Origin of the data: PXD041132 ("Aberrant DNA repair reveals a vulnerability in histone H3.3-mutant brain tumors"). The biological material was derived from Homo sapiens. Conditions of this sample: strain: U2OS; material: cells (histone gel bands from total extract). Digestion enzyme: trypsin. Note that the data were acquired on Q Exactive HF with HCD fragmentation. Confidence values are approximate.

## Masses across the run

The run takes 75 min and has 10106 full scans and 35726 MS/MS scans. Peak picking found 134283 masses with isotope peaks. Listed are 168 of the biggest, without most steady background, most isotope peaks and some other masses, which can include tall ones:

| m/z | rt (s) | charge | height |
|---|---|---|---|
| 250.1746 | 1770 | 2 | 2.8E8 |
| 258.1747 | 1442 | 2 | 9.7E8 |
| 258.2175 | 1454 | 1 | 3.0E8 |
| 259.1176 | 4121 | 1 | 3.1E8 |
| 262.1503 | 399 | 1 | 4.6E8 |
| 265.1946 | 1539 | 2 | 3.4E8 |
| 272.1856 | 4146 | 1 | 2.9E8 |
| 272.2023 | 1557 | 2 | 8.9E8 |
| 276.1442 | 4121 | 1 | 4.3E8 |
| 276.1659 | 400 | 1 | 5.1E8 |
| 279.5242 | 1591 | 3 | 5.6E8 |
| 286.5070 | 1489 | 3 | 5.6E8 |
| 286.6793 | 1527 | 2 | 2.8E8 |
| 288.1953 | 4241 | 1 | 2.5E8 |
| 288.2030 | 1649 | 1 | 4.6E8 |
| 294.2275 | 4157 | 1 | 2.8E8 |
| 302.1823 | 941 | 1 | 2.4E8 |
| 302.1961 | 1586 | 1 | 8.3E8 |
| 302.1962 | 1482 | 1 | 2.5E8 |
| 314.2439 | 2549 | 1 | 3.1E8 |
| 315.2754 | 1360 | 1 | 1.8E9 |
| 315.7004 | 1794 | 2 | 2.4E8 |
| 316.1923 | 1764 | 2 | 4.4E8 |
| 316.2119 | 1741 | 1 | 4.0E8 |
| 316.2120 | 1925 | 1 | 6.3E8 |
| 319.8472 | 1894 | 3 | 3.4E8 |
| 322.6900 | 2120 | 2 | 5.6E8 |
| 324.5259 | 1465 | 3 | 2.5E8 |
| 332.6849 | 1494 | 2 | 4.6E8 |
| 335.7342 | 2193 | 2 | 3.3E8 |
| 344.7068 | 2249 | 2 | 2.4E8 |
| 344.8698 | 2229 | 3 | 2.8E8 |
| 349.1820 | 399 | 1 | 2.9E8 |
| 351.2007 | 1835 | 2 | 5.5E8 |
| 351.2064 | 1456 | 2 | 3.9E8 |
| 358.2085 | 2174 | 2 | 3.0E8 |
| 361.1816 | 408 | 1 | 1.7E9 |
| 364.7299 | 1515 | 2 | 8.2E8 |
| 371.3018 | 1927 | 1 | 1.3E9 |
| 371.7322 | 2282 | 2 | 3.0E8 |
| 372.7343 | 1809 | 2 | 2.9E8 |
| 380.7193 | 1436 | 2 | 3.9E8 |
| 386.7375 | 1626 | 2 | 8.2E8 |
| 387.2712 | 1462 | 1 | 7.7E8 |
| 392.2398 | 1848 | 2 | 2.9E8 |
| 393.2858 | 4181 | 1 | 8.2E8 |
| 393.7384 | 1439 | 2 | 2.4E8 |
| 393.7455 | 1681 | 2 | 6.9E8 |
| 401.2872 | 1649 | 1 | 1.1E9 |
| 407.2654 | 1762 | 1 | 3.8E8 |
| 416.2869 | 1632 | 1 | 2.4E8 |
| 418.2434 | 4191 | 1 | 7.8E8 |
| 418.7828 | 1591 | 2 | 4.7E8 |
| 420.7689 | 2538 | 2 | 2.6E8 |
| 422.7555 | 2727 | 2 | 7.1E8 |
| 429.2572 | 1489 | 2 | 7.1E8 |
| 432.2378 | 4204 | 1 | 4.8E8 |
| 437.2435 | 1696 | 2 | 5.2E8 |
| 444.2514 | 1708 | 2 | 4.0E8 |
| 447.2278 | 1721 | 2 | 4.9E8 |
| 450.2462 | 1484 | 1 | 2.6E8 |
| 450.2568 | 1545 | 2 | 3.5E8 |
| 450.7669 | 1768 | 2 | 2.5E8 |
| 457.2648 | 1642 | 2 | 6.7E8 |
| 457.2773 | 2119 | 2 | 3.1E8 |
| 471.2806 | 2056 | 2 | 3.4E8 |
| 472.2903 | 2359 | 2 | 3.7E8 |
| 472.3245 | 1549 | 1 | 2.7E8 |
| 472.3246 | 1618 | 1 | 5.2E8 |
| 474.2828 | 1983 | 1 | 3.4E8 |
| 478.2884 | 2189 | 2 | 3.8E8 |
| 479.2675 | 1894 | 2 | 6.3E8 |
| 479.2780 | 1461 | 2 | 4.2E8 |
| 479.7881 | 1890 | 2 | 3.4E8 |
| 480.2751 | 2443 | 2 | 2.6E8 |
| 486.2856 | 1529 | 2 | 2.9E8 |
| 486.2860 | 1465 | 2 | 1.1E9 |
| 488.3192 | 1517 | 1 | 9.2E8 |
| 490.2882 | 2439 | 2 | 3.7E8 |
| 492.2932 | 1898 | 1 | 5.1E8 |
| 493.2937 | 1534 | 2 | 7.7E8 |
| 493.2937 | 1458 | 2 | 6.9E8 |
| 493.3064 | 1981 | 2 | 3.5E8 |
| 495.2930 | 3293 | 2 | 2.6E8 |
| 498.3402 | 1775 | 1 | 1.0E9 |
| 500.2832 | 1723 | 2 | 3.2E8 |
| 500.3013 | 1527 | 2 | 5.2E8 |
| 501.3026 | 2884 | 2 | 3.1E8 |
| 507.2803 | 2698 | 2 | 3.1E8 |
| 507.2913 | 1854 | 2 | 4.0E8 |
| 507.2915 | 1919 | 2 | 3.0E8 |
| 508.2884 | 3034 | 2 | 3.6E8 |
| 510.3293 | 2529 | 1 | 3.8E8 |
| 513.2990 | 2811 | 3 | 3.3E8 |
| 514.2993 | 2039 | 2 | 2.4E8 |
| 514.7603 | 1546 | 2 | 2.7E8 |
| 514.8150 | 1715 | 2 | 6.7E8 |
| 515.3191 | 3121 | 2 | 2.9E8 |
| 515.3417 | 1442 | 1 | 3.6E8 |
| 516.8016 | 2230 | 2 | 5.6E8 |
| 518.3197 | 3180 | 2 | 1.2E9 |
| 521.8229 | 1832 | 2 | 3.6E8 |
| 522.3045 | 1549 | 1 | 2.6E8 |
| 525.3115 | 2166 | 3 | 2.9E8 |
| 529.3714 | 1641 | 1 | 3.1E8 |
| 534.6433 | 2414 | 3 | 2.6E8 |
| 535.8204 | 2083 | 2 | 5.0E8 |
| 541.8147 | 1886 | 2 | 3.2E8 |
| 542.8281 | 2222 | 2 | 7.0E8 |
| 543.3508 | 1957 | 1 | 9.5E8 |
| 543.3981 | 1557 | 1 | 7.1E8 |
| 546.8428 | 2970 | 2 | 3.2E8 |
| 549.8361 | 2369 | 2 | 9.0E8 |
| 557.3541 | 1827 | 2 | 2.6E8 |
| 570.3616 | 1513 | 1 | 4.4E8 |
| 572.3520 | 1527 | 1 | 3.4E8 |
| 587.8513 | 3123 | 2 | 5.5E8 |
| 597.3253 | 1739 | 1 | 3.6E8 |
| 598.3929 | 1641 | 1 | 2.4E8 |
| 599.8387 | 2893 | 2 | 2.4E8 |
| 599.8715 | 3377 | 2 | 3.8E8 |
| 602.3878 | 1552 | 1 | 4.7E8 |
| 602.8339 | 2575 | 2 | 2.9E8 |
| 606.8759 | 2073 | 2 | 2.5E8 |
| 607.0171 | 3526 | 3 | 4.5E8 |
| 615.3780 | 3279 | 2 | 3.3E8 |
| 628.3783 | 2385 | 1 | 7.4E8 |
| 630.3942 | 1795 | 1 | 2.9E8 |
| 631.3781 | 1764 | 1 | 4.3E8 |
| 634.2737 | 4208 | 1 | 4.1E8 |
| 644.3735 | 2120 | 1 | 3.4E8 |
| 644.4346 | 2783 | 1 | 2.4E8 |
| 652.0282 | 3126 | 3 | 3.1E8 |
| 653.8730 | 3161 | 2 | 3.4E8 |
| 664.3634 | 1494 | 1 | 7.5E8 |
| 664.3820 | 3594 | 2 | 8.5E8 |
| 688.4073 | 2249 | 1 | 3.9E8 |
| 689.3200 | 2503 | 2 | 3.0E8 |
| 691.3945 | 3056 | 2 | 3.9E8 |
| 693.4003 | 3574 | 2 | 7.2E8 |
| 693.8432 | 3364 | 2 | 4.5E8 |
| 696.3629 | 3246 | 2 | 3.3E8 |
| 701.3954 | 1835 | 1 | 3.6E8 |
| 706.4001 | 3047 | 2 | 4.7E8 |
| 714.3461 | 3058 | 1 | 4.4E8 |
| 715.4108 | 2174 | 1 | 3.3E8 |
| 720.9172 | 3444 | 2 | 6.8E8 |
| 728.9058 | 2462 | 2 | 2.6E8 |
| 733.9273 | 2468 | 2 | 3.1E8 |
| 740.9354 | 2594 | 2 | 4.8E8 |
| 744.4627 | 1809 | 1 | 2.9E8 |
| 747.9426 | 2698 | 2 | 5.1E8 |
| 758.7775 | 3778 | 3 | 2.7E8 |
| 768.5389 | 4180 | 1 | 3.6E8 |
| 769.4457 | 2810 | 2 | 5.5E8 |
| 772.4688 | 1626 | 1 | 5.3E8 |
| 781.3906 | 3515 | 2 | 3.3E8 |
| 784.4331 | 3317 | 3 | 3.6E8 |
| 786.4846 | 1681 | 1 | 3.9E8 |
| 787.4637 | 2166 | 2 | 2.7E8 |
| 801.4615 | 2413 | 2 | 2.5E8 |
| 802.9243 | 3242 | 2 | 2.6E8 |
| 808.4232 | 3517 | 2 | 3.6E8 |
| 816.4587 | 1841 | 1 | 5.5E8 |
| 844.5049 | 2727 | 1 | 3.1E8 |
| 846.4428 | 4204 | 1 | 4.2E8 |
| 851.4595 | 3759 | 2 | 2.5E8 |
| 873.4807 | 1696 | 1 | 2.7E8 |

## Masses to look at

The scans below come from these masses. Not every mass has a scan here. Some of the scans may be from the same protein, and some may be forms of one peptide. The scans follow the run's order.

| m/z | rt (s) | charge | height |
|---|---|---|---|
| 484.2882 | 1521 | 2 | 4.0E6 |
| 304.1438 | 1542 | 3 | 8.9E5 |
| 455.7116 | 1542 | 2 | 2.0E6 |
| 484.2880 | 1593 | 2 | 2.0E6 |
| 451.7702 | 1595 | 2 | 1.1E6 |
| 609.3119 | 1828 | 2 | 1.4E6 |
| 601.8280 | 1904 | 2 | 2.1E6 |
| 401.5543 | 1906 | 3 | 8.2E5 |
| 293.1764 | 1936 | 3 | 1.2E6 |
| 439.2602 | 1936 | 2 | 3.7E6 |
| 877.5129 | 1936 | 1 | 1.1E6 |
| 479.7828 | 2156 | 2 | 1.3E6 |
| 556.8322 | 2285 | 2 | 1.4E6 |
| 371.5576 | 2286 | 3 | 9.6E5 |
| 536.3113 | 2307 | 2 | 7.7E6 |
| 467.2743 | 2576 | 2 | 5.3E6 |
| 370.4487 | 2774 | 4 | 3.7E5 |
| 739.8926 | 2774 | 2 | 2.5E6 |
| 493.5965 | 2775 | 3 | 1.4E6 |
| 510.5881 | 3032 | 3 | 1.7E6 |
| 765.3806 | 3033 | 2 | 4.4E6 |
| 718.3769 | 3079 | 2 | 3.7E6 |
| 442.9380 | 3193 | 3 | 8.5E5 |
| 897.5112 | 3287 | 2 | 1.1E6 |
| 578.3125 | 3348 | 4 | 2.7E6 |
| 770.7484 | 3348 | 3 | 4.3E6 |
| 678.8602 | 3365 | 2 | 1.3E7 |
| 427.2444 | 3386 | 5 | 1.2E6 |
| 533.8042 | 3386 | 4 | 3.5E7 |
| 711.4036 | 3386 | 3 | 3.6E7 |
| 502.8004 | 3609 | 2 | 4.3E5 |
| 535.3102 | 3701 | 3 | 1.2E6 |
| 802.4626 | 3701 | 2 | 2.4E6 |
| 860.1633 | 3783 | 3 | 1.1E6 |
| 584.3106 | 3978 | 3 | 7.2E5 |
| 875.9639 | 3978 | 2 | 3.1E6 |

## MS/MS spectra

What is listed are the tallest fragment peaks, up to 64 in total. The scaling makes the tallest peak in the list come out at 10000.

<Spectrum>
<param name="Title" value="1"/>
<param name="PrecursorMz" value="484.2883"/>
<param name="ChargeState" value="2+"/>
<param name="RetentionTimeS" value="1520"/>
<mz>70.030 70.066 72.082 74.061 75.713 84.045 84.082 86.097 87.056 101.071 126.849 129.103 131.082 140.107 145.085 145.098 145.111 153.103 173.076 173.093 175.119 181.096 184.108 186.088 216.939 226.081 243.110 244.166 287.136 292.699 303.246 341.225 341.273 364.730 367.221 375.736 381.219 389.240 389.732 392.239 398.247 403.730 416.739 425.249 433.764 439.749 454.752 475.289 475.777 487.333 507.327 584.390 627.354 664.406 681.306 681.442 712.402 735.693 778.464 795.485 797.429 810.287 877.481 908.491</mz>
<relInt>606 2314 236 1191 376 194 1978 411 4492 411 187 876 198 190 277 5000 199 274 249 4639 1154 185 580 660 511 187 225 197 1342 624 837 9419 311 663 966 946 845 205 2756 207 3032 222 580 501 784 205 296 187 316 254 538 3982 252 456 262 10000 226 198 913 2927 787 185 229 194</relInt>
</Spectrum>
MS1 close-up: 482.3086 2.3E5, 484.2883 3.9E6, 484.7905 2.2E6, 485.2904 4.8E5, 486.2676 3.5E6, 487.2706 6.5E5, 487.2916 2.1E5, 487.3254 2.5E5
What it could be:
- TANPPK[+56.0262]KR: weak
- TANPPKK[+56.0262]R: weak
Source protein: Serine/threonine-protein phosphatase PP1-beta catalytic subunit (PPP1CB, P62140)
Explained peaks (top candidate):
- imm(P), 70.07
- a1+, 74.06
- imm(K-NH3), 84.08
- imm(N), 87.06
- a2+, 145.10
- b2+, 173.09
- y1+, 175.12
- internal-AN, 186.09
- b3+, 287.14
- y4++, 292.70
- y5++, 341.23
- y6-NH3++, 389.73
- y6++, 398.25
- y7-NH3++, 425.25
- y7++, 433.76
- precursor-NH3++, 475.78
- y3+, 487.33
- internal-PPK[+56.0262]K, 507.33
- y4+, 584.39
- y5+, 681.44
- y6-NH3+, 778.46
- y6+, 795.49

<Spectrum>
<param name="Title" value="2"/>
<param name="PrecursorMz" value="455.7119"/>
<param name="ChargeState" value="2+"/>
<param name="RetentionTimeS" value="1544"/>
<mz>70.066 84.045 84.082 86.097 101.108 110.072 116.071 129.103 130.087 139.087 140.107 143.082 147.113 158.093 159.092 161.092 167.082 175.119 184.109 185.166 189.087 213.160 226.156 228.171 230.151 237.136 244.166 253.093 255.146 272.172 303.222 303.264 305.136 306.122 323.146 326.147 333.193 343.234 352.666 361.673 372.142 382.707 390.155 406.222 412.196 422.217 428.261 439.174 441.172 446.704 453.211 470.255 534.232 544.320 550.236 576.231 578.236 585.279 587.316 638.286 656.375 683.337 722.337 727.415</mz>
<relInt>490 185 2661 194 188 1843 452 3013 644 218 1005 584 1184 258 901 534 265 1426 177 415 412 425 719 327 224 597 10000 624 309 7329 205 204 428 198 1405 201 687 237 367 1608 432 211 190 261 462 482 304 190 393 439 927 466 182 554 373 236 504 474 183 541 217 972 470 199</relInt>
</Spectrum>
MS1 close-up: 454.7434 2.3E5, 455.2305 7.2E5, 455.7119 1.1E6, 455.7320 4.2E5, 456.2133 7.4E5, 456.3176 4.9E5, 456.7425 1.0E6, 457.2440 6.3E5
What it could be:
- STHDHWK: very strong
Source protein: Inorganic pyrophosphatase (PPA1, Q15181)
Explained peaks:
- imm(K-NH3), 84.08
- imm(K), 101.11
- imm(H), 110.07
- y1-H2O+, 129.10
- y1-NH3+, 130.09
- y1+, 147.11
- imm(W), 159.09
- a2+, 161.09
- b2+, 189.09
- b3+, 326.15
- y2+, 333.19
- y5-H2O++, 352.67
- y5++, 361.67
- internal-HDH, 390.16
- y6++, 412.20
- internal-DHW, 439.17
- b4+, 441.17
- precursor-H2O++, 446.70
- y3+, 470.26
- a5+, 550.24
- internal-HDHW, 576.23
- b5+, 578.24
- y4+, 585.28
- y5+, 722.34

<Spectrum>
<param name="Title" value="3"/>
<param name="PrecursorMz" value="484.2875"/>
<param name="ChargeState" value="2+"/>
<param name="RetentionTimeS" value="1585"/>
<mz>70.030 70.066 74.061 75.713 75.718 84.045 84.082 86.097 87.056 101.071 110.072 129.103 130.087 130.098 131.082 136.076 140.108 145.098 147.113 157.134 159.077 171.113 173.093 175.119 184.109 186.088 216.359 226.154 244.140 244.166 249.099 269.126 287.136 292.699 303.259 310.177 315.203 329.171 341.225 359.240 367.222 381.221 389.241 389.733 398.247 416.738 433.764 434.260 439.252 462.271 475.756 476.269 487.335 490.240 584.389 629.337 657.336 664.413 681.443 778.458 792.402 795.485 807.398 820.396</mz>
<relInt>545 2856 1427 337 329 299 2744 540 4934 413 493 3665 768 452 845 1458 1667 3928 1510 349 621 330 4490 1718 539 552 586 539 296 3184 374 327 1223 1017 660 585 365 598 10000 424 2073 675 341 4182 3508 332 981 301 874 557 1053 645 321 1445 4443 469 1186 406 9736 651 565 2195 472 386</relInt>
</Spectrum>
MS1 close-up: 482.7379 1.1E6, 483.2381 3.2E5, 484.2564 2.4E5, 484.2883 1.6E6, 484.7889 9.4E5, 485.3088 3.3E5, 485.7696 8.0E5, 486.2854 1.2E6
What it could be:
- TANPPKK[+56.0262]R: strong
- TANPPK[+56.0262]KR: very weak
Source protein: Serine/threonine-protein phosphatase PP1-beta catalytic subunit (PPP1CB, P62140)
Explained peaks (top candidate):
- imm(P), 70.07
- a1+, 74.06
- imm(K-NH3), 84.08
- imm(N), 87.06
- a2+, 145.10
- b2+, 173.09
- y1+, 175.12
- internal-AN, 186.09
- internal-PK, 226.15
- b3-H2O+, 269.13
- b3+, 287.14
- y4++, 292.70
- y5++, 341.23
- y2+, 359.24
- y6-NH3++, 389.73
- y6++, 398.25
- y7++, 433.76
- y3+, 487.34
- y4+, 584.39
- y5-NH3+, 664.41
- y5+, 681.44
- y6-NH3+, 778.46
- y6+, 795.49

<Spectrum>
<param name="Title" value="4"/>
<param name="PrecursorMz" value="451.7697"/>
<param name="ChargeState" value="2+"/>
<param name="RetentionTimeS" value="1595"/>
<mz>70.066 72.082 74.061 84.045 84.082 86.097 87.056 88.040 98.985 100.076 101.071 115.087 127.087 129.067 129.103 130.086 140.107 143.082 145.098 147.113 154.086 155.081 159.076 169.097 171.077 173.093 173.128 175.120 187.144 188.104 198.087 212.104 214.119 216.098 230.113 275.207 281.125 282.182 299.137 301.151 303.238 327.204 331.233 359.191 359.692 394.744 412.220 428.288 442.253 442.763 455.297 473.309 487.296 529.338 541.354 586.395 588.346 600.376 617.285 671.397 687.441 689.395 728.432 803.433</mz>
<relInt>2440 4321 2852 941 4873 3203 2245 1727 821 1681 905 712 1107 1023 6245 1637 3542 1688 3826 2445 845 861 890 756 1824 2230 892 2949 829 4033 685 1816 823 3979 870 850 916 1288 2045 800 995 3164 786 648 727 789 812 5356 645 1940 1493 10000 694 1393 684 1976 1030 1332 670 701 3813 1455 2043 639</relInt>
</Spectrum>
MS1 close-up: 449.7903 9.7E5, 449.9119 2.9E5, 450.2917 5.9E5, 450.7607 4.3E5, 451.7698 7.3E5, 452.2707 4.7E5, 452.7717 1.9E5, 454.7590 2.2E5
What it could be:
- NTTIPTKK: very strong
Source protein: Stress-70 protein, mitochondrial (HSPA9, P38646)
Explained peaks:
- imm(P), 70.07
- imm(T), 74.06
- imm(K-NH3), 84.08
- imm(L/I), 86.10
- a1+, 87.06
- y1-H2O+, 129.10
- y1-NH3+, 130.09
- y1+, 147.11
- a2+, 188.10
- b2-H2O+, 198.09
- b2+, 216.10
- y2+, 275.21
- b3-H2O+, 299.14
- internal-PTK, 327.20
- y7++, 394.74
- b4-H2O+, 412.22
- precursor-H2O++, 442.76
- y4-H2O+, 455.30
- y4+, 473.31
- y5+, 586.40
- y6+, 687.44

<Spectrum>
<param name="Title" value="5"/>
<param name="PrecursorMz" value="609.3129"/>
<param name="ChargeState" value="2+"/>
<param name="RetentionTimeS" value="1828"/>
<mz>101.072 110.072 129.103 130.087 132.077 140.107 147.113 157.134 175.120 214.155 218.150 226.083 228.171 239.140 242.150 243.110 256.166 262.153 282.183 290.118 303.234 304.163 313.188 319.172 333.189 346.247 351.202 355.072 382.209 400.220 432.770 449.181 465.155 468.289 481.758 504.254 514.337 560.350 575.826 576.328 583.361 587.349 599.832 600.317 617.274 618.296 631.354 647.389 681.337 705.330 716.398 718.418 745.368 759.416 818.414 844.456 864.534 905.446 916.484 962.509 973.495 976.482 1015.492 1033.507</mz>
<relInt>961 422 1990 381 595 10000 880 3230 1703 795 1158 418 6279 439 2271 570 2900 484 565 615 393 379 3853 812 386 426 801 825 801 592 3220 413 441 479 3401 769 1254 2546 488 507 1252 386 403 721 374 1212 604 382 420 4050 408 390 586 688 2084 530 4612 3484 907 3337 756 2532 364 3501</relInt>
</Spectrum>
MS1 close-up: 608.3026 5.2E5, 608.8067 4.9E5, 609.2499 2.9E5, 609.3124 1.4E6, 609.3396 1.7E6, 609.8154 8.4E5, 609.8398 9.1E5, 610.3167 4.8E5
What it could be:
- K[+56.0262]GASLSNGQGSR: strong
- [+56.0262]-KGASLSNGQGSR: very weak
Source protein: Cytoplasmic protein NCK2 (NCK2, O43639)
Explained peaks (top candidate):
- imm(Q), 101.07
- a1+, 157.13
- y1+, 175.12
- a2+, 214.16
- b2+, 242.15
- internal-GQG, 243.11
- y2+, 262.15
- b3+, 313.19
- y3+, 319.17
- b4-H2O+, 382.21
- b4+, 400.22
- y5+, 504.25
- precursor-H2O++, 600.32
- y6+, 618.30
- y7+, 705.33
- y8+, 818.41
- y9+, 905.45
- y10+, 976.48
- y11-H2O+, 1015.49
- y11+, 1033.51

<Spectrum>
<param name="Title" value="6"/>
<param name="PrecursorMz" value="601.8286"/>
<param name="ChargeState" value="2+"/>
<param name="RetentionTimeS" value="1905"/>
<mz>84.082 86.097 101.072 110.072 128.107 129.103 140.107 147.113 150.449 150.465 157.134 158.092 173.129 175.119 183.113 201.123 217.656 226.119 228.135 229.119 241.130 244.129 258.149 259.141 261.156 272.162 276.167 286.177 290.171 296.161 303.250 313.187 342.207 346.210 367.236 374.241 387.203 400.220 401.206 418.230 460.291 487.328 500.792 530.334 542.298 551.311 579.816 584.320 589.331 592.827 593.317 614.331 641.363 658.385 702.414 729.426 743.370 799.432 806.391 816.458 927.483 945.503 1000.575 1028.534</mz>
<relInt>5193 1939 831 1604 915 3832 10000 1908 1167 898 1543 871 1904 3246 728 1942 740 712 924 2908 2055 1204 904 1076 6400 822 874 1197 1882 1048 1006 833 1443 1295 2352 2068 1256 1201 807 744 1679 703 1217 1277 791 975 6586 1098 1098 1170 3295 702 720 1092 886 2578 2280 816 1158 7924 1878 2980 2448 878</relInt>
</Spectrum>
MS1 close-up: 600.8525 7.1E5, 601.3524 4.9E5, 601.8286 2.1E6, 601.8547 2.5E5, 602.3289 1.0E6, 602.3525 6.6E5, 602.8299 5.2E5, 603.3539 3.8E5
What it could be:
- TRENLEK[+56.0262]TR: strong
Source protein: Caveolae-associated protein 1 (CAVIN1, Q6NZI2)
Explained peaks:
- imm(L/I), 86.10
- y1-NH3+, 158.09
- y1+, 175.12
- b2-NH3+, 241.13
- y2-NH3+, 259.14
- y2+, 276.17
- b3+, 387.20
- y6-NH3++, 400.22
- y3+, 460.29
- y8-H2O++, 542.30
- y8++, 551.31
- y4+, 589.33
- precursor-H2O++, 592.83
- precursor-NH3++, 593.32
- b5+, 614.33
- y5+, 702.41
- b6+, 743.37
- y6-NH3+, 799.43
- y6+, 816.46
- b7+, 927.48
- y7+, 945.50
- b8+, 1028.53

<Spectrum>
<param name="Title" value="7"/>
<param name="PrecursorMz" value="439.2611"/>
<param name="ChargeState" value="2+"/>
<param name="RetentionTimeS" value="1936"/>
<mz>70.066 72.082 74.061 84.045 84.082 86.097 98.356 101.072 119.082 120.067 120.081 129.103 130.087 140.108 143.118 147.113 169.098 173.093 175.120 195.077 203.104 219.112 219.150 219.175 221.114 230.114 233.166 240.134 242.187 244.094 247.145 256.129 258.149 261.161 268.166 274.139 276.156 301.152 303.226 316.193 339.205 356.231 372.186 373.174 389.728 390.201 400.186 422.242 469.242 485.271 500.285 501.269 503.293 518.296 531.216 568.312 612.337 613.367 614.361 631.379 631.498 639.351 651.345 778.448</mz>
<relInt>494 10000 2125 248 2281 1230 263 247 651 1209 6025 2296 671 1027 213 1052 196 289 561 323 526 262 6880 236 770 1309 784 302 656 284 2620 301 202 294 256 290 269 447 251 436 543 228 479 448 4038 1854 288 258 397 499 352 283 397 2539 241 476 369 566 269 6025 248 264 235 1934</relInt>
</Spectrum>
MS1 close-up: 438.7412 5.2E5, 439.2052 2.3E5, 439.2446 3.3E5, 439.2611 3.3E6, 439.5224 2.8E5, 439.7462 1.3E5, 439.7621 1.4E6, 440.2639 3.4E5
What it could be:
- VFLKNEK: very strong
Source protein: Inorganic pyrophosphatase (PPA1, Q15181)
Explained peaks:
- imm(V), 72.08
- imm(E-H2O), 84.05
- imm(K-NH3), 84.08
- imm(L/I), 86.10
- imm(F), 120.08
- y1-H2O+, 129.10
- y1-NH3+, 130.09
- y1+, 147.11
- a2+, 219.15
- internal-FL-CO, 233.17
- internal-LK, 242.19
- internal-NE, 244.09
- b2+, 247.15
- y2-H2O+, 258.15
- internal-FL, 261.16
- y2+, 276.16
- y5++, 316.19
- internal-LKN, 356.23
- y3-H2O+, 372.19
- y3-NH3+, 373.17
- y6++, 389.73
- y3+, 390.20
- internal-LKNE, 485.27
- y4-H2O+, 500.29
- y4-NH3+, 501.27
- y4+, 518.30
- y5-H2O+, 613.37
- y5+, 631.38
- y6+, 778.45

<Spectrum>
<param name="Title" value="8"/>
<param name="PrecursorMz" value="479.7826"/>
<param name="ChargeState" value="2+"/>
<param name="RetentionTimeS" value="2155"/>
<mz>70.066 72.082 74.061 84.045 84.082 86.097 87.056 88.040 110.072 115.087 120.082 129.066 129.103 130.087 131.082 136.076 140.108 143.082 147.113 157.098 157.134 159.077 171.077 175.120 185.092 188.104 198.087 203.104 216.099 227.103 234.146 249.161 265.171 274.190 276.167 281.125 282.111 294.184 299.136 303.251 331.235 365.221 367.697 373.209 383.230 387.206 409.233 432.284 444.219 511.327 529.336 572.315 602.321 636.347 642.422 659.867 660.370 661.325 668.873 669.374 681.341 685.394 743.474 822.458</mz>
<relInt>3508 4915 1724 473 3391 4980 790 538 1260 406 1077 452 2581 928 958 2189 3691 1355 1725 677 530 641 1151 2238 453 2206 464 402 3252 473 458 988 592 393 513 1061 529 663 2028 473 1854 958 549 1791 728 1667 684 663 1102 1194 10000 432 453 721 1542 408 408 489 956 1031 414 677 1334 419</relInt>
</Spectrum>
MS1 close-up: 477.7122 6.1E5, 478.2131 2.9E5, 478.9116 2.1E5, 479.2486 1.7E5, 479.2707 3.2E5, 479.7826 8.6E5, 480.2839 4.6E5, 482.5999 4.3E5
Compared with scan 4, the neutral mass is about 56.03 Da heavier. Recurring here: that scan's b2+ and y1+. Moved by the same mass: that scan's y2+ to 331.24, y4+ to 529.34, y5+ to 642.42, y6+ to 743.47.
What it could be:
- NTTIPTK[+56.0262]K: strong
Source protein: Stress-70 protein, mitochondrial (HSPA9, P38646)
Explained peaks:
- imm(P), 70.07
- imm(T), 74.06
- imm(K-NH3), 84.08
- imm(L/I), 86.10
- a1+, 87.06
- y1-H2O+, 129.10
- y1-NH3+, 130.09
- y1+, 147.11
- internal-TT-H2O, 185.09
- a2+, 188.10
- b2-H2O+, 198.09
- internal-TT, 203.10
- b2+, 216.10
- y4++, 265.17
- b3-H2O+, 299.14
- y2+, 331.24
- internal-PTK[+56.0262]-H2O, 365.22
- internal-PTK[+56.0262], 383.23
- y3+, 432.28
- y4-H2O+, 511.33
- y4+, 529.34
- y5+, 642.42
- y6+, 743.47

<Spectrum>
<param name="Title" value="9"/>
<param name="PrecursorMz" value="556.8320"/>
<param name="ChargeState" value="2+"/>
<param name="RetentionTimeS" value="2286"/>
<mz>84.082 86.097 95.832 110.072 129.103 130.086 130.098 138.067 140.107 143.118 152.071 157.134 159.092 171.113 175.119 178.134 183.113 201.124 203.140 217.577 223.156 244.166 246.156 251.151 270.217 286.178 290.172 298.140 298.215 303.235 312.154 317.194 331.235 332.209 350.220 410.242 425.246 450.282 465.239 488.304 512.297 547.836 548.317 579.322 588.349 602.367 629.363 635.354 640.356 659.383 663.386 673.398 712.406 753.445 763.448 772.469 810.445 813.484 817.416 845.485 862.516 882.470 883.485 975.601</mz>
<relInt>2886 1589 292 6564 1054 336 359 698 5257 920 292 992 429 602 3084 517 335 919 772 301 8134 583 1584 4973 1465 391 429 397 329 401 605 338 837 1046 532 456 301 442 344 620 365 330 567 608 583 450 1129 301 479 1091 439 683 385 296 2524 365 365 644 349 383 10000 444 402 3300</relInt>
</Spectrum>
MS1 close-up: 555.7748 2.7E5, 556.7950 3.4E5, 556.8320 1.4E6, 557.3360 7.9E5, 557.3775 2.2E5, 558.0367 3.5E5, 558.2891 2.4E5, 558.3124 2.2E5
What it could be:
- HIVK[+56.0262]EFKR: strong
Source protein: Stress-70 protein, mitochondrial (HSPA9, P38646)
Explained peaks:
- imm(K-NH3), 84.08
- imm(L/I), 86.10
- imm(H), 110.07
- y1+, 175.12
- a2+, 223.16
- b2+, 251.15
- b3-H2O+, 332.21
- b3+, 350.22
- y3+, 450.28
- y7++, 488.30
- precursor-NH3++, 548.32
- y4+, 579.32
- b5+, 663.39
- y5+, 763.45
- y6-NH3+, 845.49
- y6+, 862.52
- y7+, 975.60

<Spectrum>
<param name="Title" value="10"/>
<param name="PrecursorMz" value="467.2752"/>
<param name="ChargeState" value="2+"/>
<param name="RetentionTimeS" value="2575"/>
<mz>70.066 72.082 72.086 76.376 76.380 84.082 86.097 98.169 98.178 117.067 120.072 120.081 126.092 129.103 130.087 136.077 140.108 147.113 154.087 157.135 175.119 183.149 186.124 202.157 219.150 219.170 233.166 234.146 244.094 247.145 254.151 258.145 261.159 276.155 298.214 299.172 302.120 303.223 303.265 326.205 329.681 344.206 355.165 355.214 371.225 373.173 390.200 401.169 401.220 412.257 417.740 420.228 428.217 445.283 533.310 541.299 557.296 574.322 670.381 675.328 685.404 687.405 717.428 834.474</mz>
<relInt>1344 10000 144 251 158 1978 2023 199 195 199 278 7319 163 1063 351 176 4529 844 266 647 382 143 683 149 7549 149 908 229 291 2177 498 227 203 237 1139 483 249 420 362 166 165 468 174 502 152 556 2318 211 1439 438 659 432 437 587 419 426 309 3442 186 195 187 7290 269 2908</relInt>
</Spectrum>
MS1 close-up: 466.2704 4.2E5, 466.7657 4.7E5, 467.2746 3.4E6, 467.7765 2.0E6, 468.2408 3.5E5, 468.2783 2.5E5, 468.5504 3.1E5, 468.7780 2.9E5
Against scan 7, the neutral mass is about 56.03 Da heavier. Shared peaks include scan 7's b2+, y1+, y2+ and y3+. Shifted by that mass, divided by the ion's charge: scan 7's y4+ to 574.32, y5+ to 687.41, y5++ to 344.21, y6+ to 834.47, y6++ to 417.74.
What it could be:
- VFLK[+56.0262]NEK: strong
Source protein: Inorganic pyrophosphatase (PPA1, Q15181)
Explained peaks:
- imm(V), 72.08
- imm(K-NH3), 84.08
- imm(L/I), 86.10
- imm(F), 120.08
- y1-H2O+, 129.10
- y1-NH3+, 130.09
- y1+, 147.11
- a2+, 219.15
- internal-FL-CO, 233.17
- internal-NE, 244.09
- b2+, 247.15
- y2-H2O+, 258.15
- internal-FL, 261.16
- y2+, 276.16
- internal-LK[+56.0262], 298.21
- internal-K[+56.0262]N, 299.17
- y5++, 344.21
- y3-NH3+, 373.17
- y3+, 390.20
- internal-LK[+56.0262]N, 412.26
- y6++, 417.74
- internal-K[+56.0262]NE, 428.22
- internal-FLK[+56.0262], 445.28
- internal-LK[+56.0262]NE, 541.30
- y4-NH3+, 557.30
- y4+, 574.32
- y5-NH3+, 670.38
- y5+, 687.41
- y6+, 834.47

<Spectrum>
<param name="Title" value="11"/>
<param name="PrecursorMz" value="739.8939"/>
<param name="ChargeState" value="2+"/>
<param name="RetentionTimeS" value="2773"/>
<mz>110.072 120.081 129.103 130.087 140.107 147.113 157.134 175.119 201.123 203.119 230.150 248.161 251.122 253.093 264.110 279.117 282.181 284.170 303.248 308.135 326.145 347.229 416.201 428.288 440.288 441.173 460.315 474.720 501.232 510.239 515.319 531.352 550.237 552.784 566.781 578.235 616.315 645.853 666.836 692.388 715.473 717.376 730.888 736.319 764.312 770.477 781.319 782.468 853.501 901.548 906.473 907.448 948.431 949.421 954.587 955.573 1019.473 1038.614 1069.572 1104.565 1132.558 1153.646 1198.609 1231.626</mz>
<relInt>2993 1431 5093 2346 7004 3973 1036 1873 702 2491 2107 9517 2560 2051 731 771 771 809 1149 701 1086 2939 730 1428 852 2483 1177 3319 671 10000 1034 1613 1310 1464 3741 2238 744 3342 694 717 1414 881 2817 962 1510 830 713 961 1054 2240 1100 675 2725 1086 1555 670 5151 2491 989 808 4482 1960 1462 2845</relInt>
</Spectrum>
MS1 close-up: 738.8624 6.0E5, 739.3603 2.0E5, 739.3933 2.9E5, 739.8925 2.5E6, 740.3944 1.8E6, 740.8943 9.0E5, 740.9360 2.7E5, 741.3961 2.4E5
Relative to scan 2, this peptide measures about 568.36 Da heavier. Shared peaks include scan 2's b3+, b4+, b5+ and y1+. Moved by the same mass, divided by the ion's charge: scan 2's y2+ to 901.55 (y7+ here), y3+ to 1038.61 (y8+ here), y4+ to 1153.65 (y9+ here), y5++ to 645.85 (y10++ here).
What it could be:
- STHDHWK[+56.0262]ALVTK: strong
Source protein: Inorganic pyrophosphatase (PPA1, Q15181)
Explained peaks:
- imm(H), 110.07
- y1-H2O+, 129.10
- y1-NH3+, 130.09
- y1+, 147.11
- internal-VT, 201.12
- y2-H2O+, 230.15
- y2+, 248.16
- internal-HD, 253.09
- b3-H2O+, 308.14
- b3+, 326.15
- y3+, 347.23
- b4+, 441.17
- y4+, 460.32
- b7++, 474.72
- b8-H2O++, 501.23
- b8++, 510.24
- y5+, 531.35
- a5+, 550.24
- b9++, 566.78
- b5+, 578.24
- b10++, 616.32
- y10++, 645.85
- b11++, 666.84
- y6+, 715.47
- precursor-H2O++, 730.89
- a6+, 736.32
- b6+, 764.31
- y7+, 901.55
- b7+, 948.43
- b8+, 1019.47
- y8+, 1038.61
- a9+, 1104.57
- b9+, 1132.56
- y9+, 1153.65
- b10+, 1231.63

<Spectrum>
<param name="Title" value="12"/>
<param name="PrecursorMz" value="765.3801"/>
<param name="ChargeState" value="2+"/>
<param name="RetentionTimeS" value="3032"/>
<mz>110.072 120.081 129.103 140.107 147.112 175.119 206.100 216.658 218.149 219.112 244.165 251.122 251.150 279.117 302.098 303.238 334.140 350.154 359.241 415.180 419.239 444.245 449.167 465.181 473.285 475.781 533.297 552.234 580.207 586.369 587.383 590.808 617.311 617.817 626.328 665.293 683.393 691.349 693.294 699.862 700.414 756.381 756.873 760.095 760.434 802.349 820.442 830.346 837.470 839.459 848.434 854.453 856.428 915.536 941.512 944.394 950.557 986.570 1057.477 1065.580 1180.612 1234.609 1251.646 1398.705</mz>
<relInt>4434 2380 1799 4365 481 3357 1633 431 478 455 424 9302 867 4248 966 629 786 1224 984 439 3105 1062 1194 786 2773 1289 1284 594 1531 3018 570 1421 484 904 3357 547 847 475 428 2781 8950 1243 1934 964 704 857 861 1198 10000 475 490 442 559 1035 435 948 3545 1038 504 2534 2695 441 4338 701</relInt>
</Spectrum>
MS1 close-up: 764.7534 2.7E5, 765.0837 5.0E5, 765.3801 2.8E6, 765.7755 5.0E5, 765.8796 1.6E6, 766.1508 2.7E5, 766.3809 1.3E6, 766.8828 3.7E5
What it could be:
- MFADDLHNLNK[+56.0262]R: strong
Source protein: Large ribosomal subunit protein mL51 (MRPL51, Q4U2R6)
Explained peaks:
- imm(H), 110.07
- imm(F), 120.08
- y1+, 175.12
- internal-FA, 219.11
- a2+, 251.12
- internal-LH, 251.15
- b2+, 279.12
- internal-ADD, 302.10
- internal-FAD, 334.14
- b3+, 350.15
- y2+, 359.24
- internal-ADDL, 415.18
- y6++, 419.24
- internal-FADD, 449.17
- b4+, 465.18
- y3+, 473.29
- y7++, 475.78
- y8++, 533.30
- b5+, 580.21
- y4+, 586.37
- y9++, 590.81
- y10-NH3++, 617.82
- y10++, 626.33
- a6+, 665.29
- y11-NH3++, 691.35
- b6+, 693.29
- y11++, 699.86
- y5+, 700.41
- precursor-H2O++, 756.38
- precursor-NH3++, 756.87
- y6-NH3+, 820.44
- b7+, 830.35
- y6+, 837.47
- b8+, 944.39
- y7+, 950.56
- b9+, 1057.48
- y8+, 1065.58
- y9+, 1180.61
- y10+, 1251.65
- y11+, 1398.71

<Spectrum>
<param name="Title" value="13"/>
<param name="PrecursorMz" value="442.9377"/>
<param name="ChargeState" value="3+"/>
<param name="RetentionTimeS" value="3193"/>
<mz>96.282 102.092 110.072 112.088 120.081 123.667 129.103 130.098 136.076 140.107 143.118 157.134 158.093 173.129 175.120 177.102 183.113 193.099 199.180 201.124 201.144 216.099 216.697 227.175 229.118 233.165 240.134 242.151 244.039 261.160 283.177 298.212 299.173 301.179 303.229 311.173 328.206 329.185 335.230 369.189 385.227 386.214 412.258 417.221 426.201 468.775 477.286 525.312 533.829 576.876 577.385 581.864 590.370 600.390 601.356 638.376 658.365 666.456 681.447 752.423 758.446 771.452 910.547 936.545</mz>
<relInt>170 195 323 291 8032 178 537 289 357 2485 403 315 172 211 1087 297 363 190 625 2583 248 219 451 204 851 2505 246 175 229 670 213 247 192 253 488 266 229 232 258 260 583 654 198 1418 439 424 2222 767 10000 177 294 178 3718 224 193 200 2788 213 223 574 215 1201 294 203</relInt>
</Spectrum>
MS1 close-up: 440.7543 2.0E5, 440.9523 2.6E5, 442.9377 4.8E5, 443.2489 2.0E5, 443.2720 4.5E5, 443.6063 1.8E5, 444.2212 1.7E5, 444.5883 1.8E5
What it could be:
- FLLK[+56.0262]NLRPNR: strong
Source protein: E3 ubiquitin-protein ligase TRIM21 (TRIM21, P19474)
Explained peaks:
- imm(R-NH3), 112.09
- imm(F), 120.08
- y1-NH3+, 158.09
- y1+, 175.12
- internal-LL-CO, 199.18
- internal-LL, 227.18
- a2+, 233.17
- b2+, 261.16
- internal-LK[+56.0262], 298.21
- internal-K[+56.0262]N, 299.17
- y5++, 328.21
- y3-NH3+, 369.19
- y6++, 385.23
- y3+, 386.21
- internal-LK[+56.0262]N, 412.26
- y7-NH3++, 468.78
- y7++, 477.29
- y8-NH3++, 525.31
- y8++, 533.83
- y9-NH3++, 581.86
- y9++, 590.37
- y5-NH3+, 638.38
- y6-NH3+, 752.42
- y7-NH3+, 936.55

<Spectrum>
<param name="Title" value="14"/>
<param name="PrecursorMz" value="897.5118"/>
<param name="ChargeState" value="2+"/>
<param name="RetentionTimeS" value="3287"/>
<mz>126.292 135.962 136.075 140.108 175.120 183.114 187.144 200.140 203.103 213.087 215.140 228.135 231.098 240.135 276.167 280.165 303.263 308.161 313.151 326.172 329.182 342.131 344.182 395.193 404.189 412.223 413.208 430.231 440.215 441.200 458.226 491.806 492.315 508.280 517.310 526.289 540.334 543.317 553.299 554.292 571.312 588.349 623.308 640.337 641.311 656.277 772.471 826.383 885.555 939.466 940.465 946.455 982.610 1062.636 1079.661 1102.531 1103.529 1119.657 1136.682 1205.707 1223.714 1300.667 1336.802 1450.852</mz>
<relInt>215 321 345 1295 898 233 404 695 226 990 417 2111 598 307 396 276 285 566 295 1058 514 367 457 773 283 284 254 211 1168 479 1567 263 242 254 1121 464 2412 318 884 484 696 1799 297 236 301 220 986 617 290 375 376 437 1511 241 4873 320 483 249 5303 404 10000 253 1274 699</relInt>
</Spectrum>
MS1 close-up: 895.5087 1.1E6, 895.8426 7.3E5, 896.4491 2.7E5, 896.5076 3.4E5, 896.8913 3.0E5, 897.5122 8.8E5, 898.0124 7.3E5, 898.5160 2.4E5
What it could be:
- ETLNISGPPLK[+56.0262]AGK[+56.0262]TR: strong
Source protein: Cytosol aminopeptidase (LAP3, P28838)
Explained peaks:
- y1+, 175.12
- internal-TL-CO, 187.14
- internal-LN-CO, 200.14
- a2+, 203.10
- b2-H2O+, 213.09
- internal-TL, 215.14
- internal-LN, 228.14
- b2+, 231.10
- y2+, 276.17
- b3-H2O+, 326.17
- internal-TLN, 329.18
- b3+, 344.18
- a4+, 430.23
- b4-H2O+, 440.22
- b4-NH3+, 441.20
- b4+, 458.23
- y8++, 491.81
- y4+, 517.31
- y9++, 540.33
- a5+, 543.32
- b5-H2O+, 553.30
- b5+, 571.31
- y5+, 588.35
- b6-H2O+, 640.34
- b6-NH3+, 641.31
- y6+, 772.47
- y7+, 885.56
- y8+, 982.61
- y9-NH3+, 1062.64
- y9+, 1079.66
- y10-NH3+, 1119.66
- y10+, 1136.68
- y11-H2O+, 1205.71
- y11+, 1223.71
- y12+, 1336.80
- y13+, 1450.85

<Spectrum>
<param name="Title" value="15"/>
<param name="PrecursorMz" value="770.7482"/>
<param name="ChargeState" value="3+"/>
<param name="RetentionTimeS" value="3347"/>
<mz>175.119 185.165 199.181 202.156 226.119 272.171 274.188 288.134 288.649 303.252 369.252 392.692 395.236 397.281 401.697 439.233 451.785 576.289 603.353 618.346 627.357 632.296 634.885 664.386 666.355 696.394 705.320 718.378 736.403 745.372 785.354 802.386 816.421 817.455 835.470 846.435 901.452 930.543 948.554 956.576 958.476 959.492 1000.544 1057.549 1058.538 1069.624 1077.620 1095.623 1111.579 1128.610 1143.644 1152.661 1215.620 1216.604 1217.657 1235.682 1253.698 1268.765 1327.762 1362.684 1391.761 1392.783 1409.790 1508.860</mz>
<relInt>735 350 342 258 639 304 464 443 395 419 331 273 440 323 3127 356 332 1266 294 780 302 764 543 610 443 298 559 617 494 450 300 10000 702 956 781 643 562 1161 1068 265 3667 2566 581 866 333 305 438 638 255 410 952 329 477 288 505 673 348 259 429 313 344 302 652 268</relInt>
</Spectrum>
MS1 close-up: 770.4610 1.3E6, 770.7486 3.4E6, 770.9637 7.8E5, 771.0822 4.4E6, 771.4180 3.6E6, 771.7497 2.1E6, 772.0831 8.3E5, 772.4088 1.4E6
What it could be:
- ETK[+56.0262]K[+56.0262]HVLFGTVGVPEHTYR: strong
Source protein: Thy-1 membrane glycoprotein (THY1, P04216)
Explained peaks:
- y1+, 175.12
- y4++, 288.65
- internal-K[+56.0262]K[+56.0262], 369.25
- y6-H2O++, 392.69
- y6++, 401.70
- y3+, 439.23
- y4+, 576.29
- b10-H2O++, 618.35
- b10++, 627.36
- b12-H2O++, 696.39
- y5+, 705.32
- b5-H2O+, 718.38
- b5+, 736.40
- y6-NH3+, 785.35
- y6+, 802.39
- b6-H2O+, 817.46
- b6+, 835.47
- y7+, 901.45
- b7-H2O+, 930.54
- b7+, 948.55
- y8+, 958.48
- y9+, 1057.55
- b8-H2O+, 1077.62
- b8+, 1095.62
- b9+, 1152.66
- y11+, 1215.62
- b10-H2O+, 1235.68
- b10+, 1253.70
- y12+, 1362.68
- b12-H2O+, 1391.76
- b12+, 1409.79
- b13+, 1508.86

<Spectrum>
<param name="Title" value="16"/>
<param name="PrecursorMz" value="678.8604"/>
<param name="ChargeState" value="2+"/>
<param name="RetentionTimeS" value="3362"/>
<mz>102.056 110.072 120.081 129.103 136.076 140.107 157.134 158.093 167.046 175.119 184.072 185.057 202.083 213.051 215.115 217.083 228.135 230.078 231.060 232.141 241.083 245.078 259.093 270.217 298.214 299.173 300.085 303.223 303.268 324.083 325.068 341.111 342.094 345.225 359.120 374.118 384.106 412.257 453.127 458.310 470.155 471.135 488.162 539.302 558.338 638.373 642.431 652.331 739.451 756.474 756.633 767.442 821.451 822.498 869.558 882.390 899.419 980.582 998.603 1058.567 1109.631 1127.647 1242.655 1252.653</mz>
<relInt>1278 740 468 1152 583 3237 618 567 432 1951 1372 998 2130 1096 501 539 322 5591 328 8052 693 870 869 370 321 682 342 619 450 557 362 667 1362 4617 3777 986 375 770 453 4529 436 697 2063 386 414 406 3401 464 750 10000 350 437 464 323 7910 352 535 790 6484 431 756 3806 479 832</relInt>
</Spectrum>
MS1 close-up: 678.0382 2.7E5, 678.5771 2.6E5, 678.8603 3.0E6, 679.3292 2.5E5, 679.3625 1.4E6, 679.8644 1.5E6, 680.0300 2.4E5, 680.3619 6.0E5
What it could be:
- NDEELNK[+56.0262]LLGR: strong
Source protein: Histone H2A type 1-B/E (H2AC4, P04908) (or a close relative)
Explained peaks:
- imm(E), 102.06
- y1-NH3+, 158.09
- y1+, 175.12
- a2+, 202.08
- b2-NH3+, 213.05
- y2-NH3+, 215.12
- internal-DE-CO, 217.08
- internal-LN, 228.14
- b2+, 230.08
- y2+, 232.14
- internal-EE-H2O, 241.08
- internal-DE, 245.08
- internal-EE, 259.09
- internal-K[+56.0262]L-CO, 270.22
- internal-K[+56.0262]L, 298.21
- internal-NK[+56.0262], 299.17
- b3-H2O+, 341.11
- b3-NH3+, 342.09
- y3+, 345.23
- b3+, 359.12
- internal-DEE, 374.12
- internal-LNK[+56.0262], 412.26
- y4+, 458.31
- b4-H2O+, 470.16
- b4-NH3+, 471.14
- b4+, 488.16
- y5+, 642.43
- y6-NH3+, 739.45
- y6+, 756.47
- y7+, 869.56
- b7-NH3+, 882.39
- b7+, 899.42
- y8-H2O+, 980.58
- y8+, 998.60
- y9-H2O+, 1109.63
- y9+, 1127.65

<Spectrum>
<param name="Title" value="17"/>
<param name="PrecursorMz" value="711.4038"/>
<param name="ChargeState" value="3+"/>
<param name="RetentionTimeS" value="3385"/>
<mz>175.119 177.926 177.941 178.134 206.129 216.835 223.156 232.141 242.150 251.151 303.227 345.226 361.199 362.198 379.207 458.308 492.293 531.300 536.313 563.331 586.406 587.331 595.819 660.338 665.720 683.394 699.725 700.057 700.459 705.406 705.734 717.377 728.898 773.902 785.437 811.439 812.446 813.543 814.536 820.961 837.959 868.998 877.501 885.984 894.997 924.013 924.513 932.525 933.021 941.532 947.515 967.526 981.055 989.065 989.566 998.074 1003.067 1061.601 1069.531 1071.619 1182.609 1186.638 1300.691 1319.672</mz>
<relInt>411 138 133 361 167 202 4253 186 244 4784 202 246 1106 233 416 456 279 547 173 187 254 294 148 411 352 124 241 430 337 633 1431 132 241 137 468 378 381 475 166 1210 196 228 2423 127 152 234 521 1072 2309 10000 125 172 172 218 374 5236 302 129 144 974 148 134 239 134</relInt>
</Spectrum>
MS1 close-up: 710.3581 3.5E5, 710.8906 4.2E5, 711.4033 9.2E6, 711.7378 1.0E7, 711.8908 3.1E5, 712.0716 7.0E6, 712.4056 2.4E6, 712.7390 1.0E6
Compared with scan 16, this peptide measures about 775.48 Da heavier. Recurring here: that scan's y1+, y2+, y3+ and y4+.
What it could be:
- HLQLAIRNDEELNKLLGR: very strong
Source protein: Histone H2A type 1-B/E (H2AC4, P04908) (or a close relative)
Explained peaks:
- y1+, 175.12
- a2+, 223.16
- y2+, 232.14
- internal-LQ, 242.15
- b2+, 251.15
- y3+, 345.23
- b3-H2O+, 361.20
- b3+, 379.21
- y4+, 458.31
- b4+, 492.29
- b9++, 531.30
- y9++, 536.31
- b5+, 563.33
- y5+, 586.41
- b10++, 595.82
- b11++, 660.34
- y17+++, 665.72
- y6+, 700.46
- precursor-H2O+++, 705.41
- precursor-NH3+++, 705.73
- y12++, 728.90
- b13++, 773.90
- y13++, 785.44
- y14-NH3++, 812.45
- y7+, 813.54
- y14++, 820.96
- b14++, 837.96
- y15-NH3++, 869.00
- y15++, 877.50
- b15-NH3++, 885.98
- y16-H2O++, 932.53
- y16-NH3++, 933.02
- y16++, 941.53
- y17-H2O++, 989.07
- y17-NH3++, 989.57
- y17++, 998.07
- b9+, 1061.60
- y9+, 1071.62
- y10+, 1186.64
- y11+, 1300.69
- b11+, 1319.67

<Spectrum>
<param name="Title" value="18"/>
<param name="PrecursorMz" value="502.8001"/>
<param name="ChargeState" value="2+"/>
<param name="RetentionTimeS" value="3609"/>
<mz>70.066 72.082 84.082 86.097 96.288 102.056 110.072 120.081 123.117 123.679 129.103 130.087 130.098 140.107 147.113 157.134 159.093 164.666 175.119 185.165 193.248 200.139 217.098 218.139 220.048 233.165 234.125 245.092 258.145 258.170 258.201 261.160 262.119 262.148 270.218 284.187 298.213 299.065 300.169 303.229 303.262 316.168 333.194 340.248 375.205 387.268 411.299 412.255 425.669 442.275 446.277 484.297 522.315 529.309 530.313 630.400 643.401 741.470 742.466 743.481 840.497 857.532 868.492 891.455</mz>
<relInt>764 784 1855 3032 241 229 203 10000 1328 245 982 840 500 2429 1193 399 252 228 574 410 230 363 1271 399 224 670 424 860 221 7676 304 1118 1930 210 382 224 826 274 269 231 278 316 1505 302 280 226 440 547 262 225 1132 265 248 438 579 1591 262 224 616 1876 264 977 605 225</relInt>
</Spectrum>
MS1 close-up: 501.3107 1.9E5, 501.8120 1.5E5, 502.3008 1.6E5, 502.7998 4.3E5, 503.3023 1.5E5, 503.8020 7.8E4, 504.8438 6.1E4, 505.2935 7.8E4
What it could be:
- FNIK[+56.0262]LWK: strong
Source protein: Serine/threonine-protein phosphatase PP1-beta catalytic subunit (PPP1CB, P62140) (or a close relative)
Explained peaks:
- imm(K-NH3), 84.08
- imm(L/I), 86.10
- imm(F), 120.08
- y1-H2O+, 129.10
- y1-NH3+, 130.09
- y1+, 147.11
- imm(W), 159.09
- a2+, 234.13
- b2-NH3+, 245.09
- b2+, 262.12
- internal-IK[+56.0262]-CO, 270.22
- internal-IK[+56.0262], 298.21
- internal-LW, 300.17
- y2-NH3+, 316.17
- y2+, 333.19
- b3+, 375.21
- internal-IK[+56.0262]L, 411.30
- internal-NIK[+56.0262], 412.26
- y3+, 446.28
- internal-K[+56.0262]LW, 484.30
- y4+, 630.40
- y5+, 743.48
- y6-NH3+, 840.50
- y6+, 857.53

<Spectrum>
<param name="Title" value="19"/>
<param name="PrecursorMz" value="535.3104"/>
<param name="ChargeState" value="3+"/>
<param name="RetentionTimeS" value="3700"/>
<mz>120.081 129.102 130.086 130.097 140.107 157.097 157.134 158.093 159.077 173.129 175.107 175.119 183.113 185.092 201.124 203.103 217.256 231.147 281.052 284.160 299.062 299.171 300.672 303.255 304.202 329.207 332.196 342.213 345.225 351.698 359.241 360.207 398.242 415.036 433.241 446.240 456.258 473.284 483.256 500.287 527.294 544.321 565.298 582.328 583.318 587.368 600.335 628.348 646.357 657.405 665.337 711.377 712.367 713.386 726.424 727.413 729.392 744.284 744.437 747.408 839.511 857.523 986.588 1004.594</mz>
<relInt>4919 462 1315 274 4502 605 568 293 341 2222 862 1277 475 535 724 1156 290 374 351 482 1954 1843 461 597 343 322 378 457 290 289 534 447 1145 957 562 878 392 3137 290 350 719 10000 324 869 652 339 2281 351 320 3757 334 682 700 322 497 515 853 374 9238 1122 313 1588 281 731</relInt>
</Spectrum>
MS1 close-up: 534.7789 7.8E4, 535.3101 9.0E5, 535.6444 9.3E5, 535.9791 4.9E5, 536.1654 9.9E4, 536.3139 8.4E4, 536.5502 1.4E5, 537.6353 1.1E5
What it could be:
- TTVNK[+56.0262]FLSLANK[+56.0262]R: strong
Source protein: U3 small nucleolar RNA-associated protein NOL7 (NOL7, Q9UMY1)
Explained peaks:
- imm(F), 120.08
- y1-NH3+, 158.09
- internal-TV-CO, 173.13
- a2+, 175.11
- y1+, 175.12
- internal-TV-H2O, 183.11
- b2-H2O+, 185.09
- internal-TV, 201.12
- b2+, 203.10
- b3-H2O+, 284.16
- internal-NK[+56.0262], 299.17
- b5++, 300.67
- internal-K[+56.0262]F-CO, 304.20
- y5++, 329.21
- internal-K[+56.0262]F, 332.20
- y2-NH3+, 342.21
- y2+, 359.24
- internal-VNK[+56.0262], 398.24
- internal-NK[+56.0262]F, 446.24
- y3-NH3+, 456.26
- y3+, 473.28
- y4-NH3+, 527.29
- y4+, 544.32
- b5-H2O+, 582.33
- b5+, 600.34
- y5+, 657.41
- y6-H2O+, 726.42
- y6-NH3+, 727.41
- b6-H2O+, 729.39
- y6+, 744.44
- b6+, 747.41
- y7-H2O+, 839.51
- y7+, 857.52
- y8-H2O+, 986.59
- y8+, 1004.59

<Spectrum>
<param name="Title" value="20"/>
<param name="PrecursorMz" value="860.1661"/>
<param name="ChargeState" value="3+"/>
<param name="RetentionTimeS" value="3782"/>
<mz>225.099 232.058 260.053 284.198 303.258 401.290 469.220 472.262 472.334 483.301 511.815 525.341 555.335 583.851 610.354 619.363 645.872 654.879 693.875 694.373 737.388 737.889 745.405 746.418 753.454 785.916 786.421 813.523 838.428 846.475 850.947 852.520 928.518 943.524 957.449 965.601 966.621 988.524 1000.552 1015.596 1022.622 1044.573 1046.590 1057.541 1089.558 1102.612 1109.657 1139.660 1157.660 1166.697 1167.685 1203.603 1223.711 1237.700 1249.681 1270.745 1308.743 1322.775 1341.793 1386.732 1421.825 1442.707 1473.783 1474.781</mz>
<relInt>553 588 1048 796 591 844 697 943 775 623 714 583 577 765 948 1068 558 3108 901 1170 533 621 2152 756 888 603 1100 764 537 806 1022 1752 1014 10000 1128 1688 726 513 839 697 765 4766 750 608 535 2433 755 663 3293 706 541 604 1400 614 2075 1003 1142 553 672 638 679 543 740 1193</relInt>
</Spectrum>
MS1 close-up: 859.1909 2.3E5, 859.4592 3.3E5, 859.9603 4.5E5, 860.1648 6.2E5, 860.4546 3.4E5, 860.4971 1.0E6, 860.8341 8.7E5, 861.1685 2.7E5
What it could be:
- AK[+56.0262]RPLMVLGSQALLTPTSADK[+56.0262]LR: strong
Source protein: 2-hydroxyacyl-CoA lyase 2 (ILVBL, A1L0T0)
Explained peaks:
- y8++, 472.26
- y3+, 472.33
- b8++, 483.30
- b9++, 511.82
- b10++, 555.34
- b11-H2O++, 610.35
- b11++, 619.36
- b12-H2O++, 645.87
- b12++, 654.88
- b6+, 753.45
- y7+, 846.48
- b7+, 852.52
- y8+, 943.52
- b8+, 965.60
- b9+, 1022.62
- y9+, 1044.57
- b10+, 1109.66
- y10-H2O+, 1139.66
- y10+, 1157.66
- b11+, 1237.70
- y11+, 1270.75
- b12+, 1308.74
- y12+, 1341.79
- b13+, 1421.83

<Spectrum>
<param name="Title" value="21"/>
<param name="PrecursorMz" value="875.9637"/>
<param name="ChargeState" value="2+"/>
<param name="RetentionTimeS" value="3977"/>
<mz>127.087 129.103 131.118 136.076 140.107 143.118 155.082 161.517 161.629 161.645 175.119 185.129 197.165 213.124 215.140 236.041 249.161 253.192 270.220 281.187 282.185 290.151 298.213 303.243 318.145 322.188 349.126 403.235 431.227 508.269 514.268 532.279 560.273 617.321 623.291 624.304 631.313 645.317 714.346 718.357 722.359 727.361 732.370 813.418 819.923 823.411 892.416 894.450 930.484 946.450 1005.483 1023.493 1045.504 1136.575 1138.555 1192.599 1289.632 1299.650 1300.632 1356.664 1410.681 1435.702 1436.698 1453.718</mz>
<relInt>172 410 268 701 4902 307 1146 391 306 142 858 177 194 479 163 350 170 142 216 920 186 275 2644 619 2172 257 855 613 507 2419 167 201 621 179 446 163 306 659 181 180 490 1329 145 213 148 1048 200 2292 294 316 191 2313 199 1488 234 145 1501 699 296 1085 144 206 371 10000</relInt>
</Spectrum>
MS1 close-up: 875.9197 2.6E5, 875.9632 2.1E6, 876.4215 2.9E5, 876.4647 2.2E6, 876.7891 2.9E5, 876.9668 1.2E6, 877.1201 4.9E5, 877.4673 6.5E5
What it could be:
- LK[+56.0262]PGYLEATVDWFR: strong
Source protein: Inorganic pyrophosphatase (PPA1, Q15181)
Explained peaks:
- internal-PG-CO, 127.09
- imm(Y), 136.08
- internal-PG, 155.08
- y1+, 175.12
- a2+, 270.22
- b2-NH3+, 281.19
- b2+, 298.21
- internal-PGY, 318.15
- y2+, 322.19
- internal-PGYL, 431.23
- y3+, 508.27
- y9-NH3++, 560.27
- y4+, 623.29
- internal-PGYLEA, 631.31
- y12-H2O++, 718.36
- y5+, 722.36
- y12++, 727.36
- y6+, 823.41
- y7+, 894.45
- y8-H2O+, 1005.48
- y8+, 1023.49
- y9+, 1136.58
- y10+, 1299.65
- y11+, 1356.66
- y12-H2O+, 1435.70
- y12-NH3+, 1436.70
- y12+, 1453.72

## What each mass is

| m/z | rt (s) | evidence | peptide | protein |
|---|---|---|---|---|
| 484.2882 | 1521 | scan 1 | TANPPK[+56.0262]KR (site uncertain) | PPP1CB |
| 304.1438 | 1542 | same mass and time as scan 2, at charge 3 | STHDHWK | PPA1 |
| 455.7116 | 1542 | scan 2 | STHDHWK | PPA1 |
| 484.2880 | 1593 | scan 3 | TANPPKK[+56.0262]R (site uncertain) | PPP1CB |
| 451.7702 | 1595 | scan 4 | NTTIPTKK | HSPA9 |
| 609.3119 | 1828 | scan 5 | K[+56.0262]GASLSNGQGSR (site uncertain) | NCK2 |
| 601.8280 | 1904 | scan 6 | TRENLEK[+56.0262]TR | CAVIN1 |
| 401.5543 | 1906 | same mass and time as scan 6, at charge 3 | TRENLEK[+56.0262]TR | CAVIN1 |
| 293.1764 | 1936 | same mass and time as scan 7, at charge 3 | VFLKNEK | PPA1 |
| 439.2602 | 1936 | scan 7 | VFLKNEK | PPA1 |
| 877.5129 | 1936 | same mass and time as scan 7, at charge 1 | VFLKNEK | PPA1 |
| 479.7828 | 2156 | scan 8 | NTTIPTK[+56.0262]K | HSPA9 |
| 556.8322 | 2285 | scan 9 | HIVK[+56.0262]EFKR | HSPA9 |
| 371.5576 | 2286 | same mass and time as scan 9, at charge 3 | HIVK[+56.0262]EFKR | HSPA9 |
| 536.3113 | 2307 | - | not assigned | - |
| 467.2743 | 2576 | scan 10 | VFLK[+56.0262]NEK | PPA1 |
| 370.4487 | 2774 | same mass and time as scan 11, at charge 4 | STHDHWK[+56.0262]ALVTK | PPA1 |
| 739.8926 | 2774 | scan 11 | STHDHWK[+56.0262]ALVTK | PPA1 |
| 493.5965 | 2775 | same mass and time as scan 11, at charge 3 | STHDHWK[+56.0262]ALVTK | PPA1 |
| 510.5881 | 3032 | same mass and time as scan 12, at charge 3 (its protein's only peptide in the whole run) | MFADDLHNLNK[+56.0262]R | MRPL51 (rests on one peptide) |
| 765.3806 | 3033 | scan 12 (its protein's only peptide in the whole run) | MFADDLHNLNK[+56.0262]R | MRPL51 (rests on one peptide) |
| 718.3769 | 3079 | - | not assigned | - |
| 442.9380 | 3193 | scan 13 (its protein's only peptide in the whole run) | FLLK[+56.0262]NLRPNR | TRIM21 (rests on one peptide) |
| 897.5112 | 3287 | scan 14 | ETLNISGPPLK[+56.0262]AGK[+56.0262]TR | LAP3 |
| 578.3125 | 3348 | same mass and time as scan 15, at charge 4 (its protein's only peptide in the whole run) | ETK[+56.0262]K[+56.0262]HVLFGTVGVPEHTYR | THY1 (rests on one peptide) |
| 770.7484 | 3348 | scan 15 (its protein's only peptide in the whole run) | ETK[+56.0262]K[+56.0262]HVLFGTVGVPEHTYR | THY1 (rests on one peptide) |
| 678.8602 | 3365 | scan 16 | NDEELNK[+56.0262]LLGR | H2AC4 (or a close relative) |
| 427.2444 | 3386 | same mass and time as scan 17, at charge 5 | HLQLAIRNDEELNKLLGR | H2AC4 (or a close relative) |
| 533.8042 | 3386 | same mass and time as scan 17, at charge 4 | HLQLAIRNDEELNKLLGR | H2AC4 (or a close relative) |
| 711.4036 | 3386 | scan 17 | HLQLAIRNDEELNKLLGR | H2AC4 (or a close relative) |
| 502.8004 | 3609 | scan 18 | FNIK[+56.0262]LWK | PPP1CB (or a close relative) |
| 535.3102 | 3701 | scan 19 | TTVNK[+56.0262]FLSLANK[+56.0262]R | NOL7 |
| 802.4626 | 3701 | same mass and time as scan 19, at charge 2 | TTVNK[+56.0262]FLSLANK[+56.0262]R | NOL7 |
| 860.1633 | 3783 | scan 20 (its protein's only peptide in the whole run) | AK[+56.0262]RPLMVLGSQALLTPTSADK[+56.0262]LR | ILVBL (rests on one peptide) |
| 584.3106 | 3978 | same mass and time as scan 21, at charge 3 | LK[+56.0262]PGYLEATVDWFR | PPA1 |
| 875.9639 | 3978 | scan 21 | LK[+56.0262]PGYLEATVDWFR | PPA1 |

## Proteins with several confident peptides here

- Scans 1, 3 and 18: 2 peptides of Serine/threonine-protein phosphatase PP1-beta catalytic subunit (PPP1CB, P62140). These scans cover residues 143-149 and 320-327 of its 327 residues. 1 of the peptides could also come from a close relative.
- Scans 2, 7, 10, 11 and 21: 4 peptides of Inorganic pyrophosphatase (PPA1, Q15181). These scans cover residues 19-25, 178-191 and 222-233 of its 289 residues.
- Scans 4, 8 and 9: 2 peptides of Stress-70 protein, mitochondrial (HSPA9, P38646). These scans cover residues 285-292 and 461-468 of its 679 residues.
- Scans 16 and 17: 2 peptides of Histone H2A type 1-B/E (H2AC4, P04908). These scans cover residues 83-100 of its 130 residues. Each could also come from a close relative.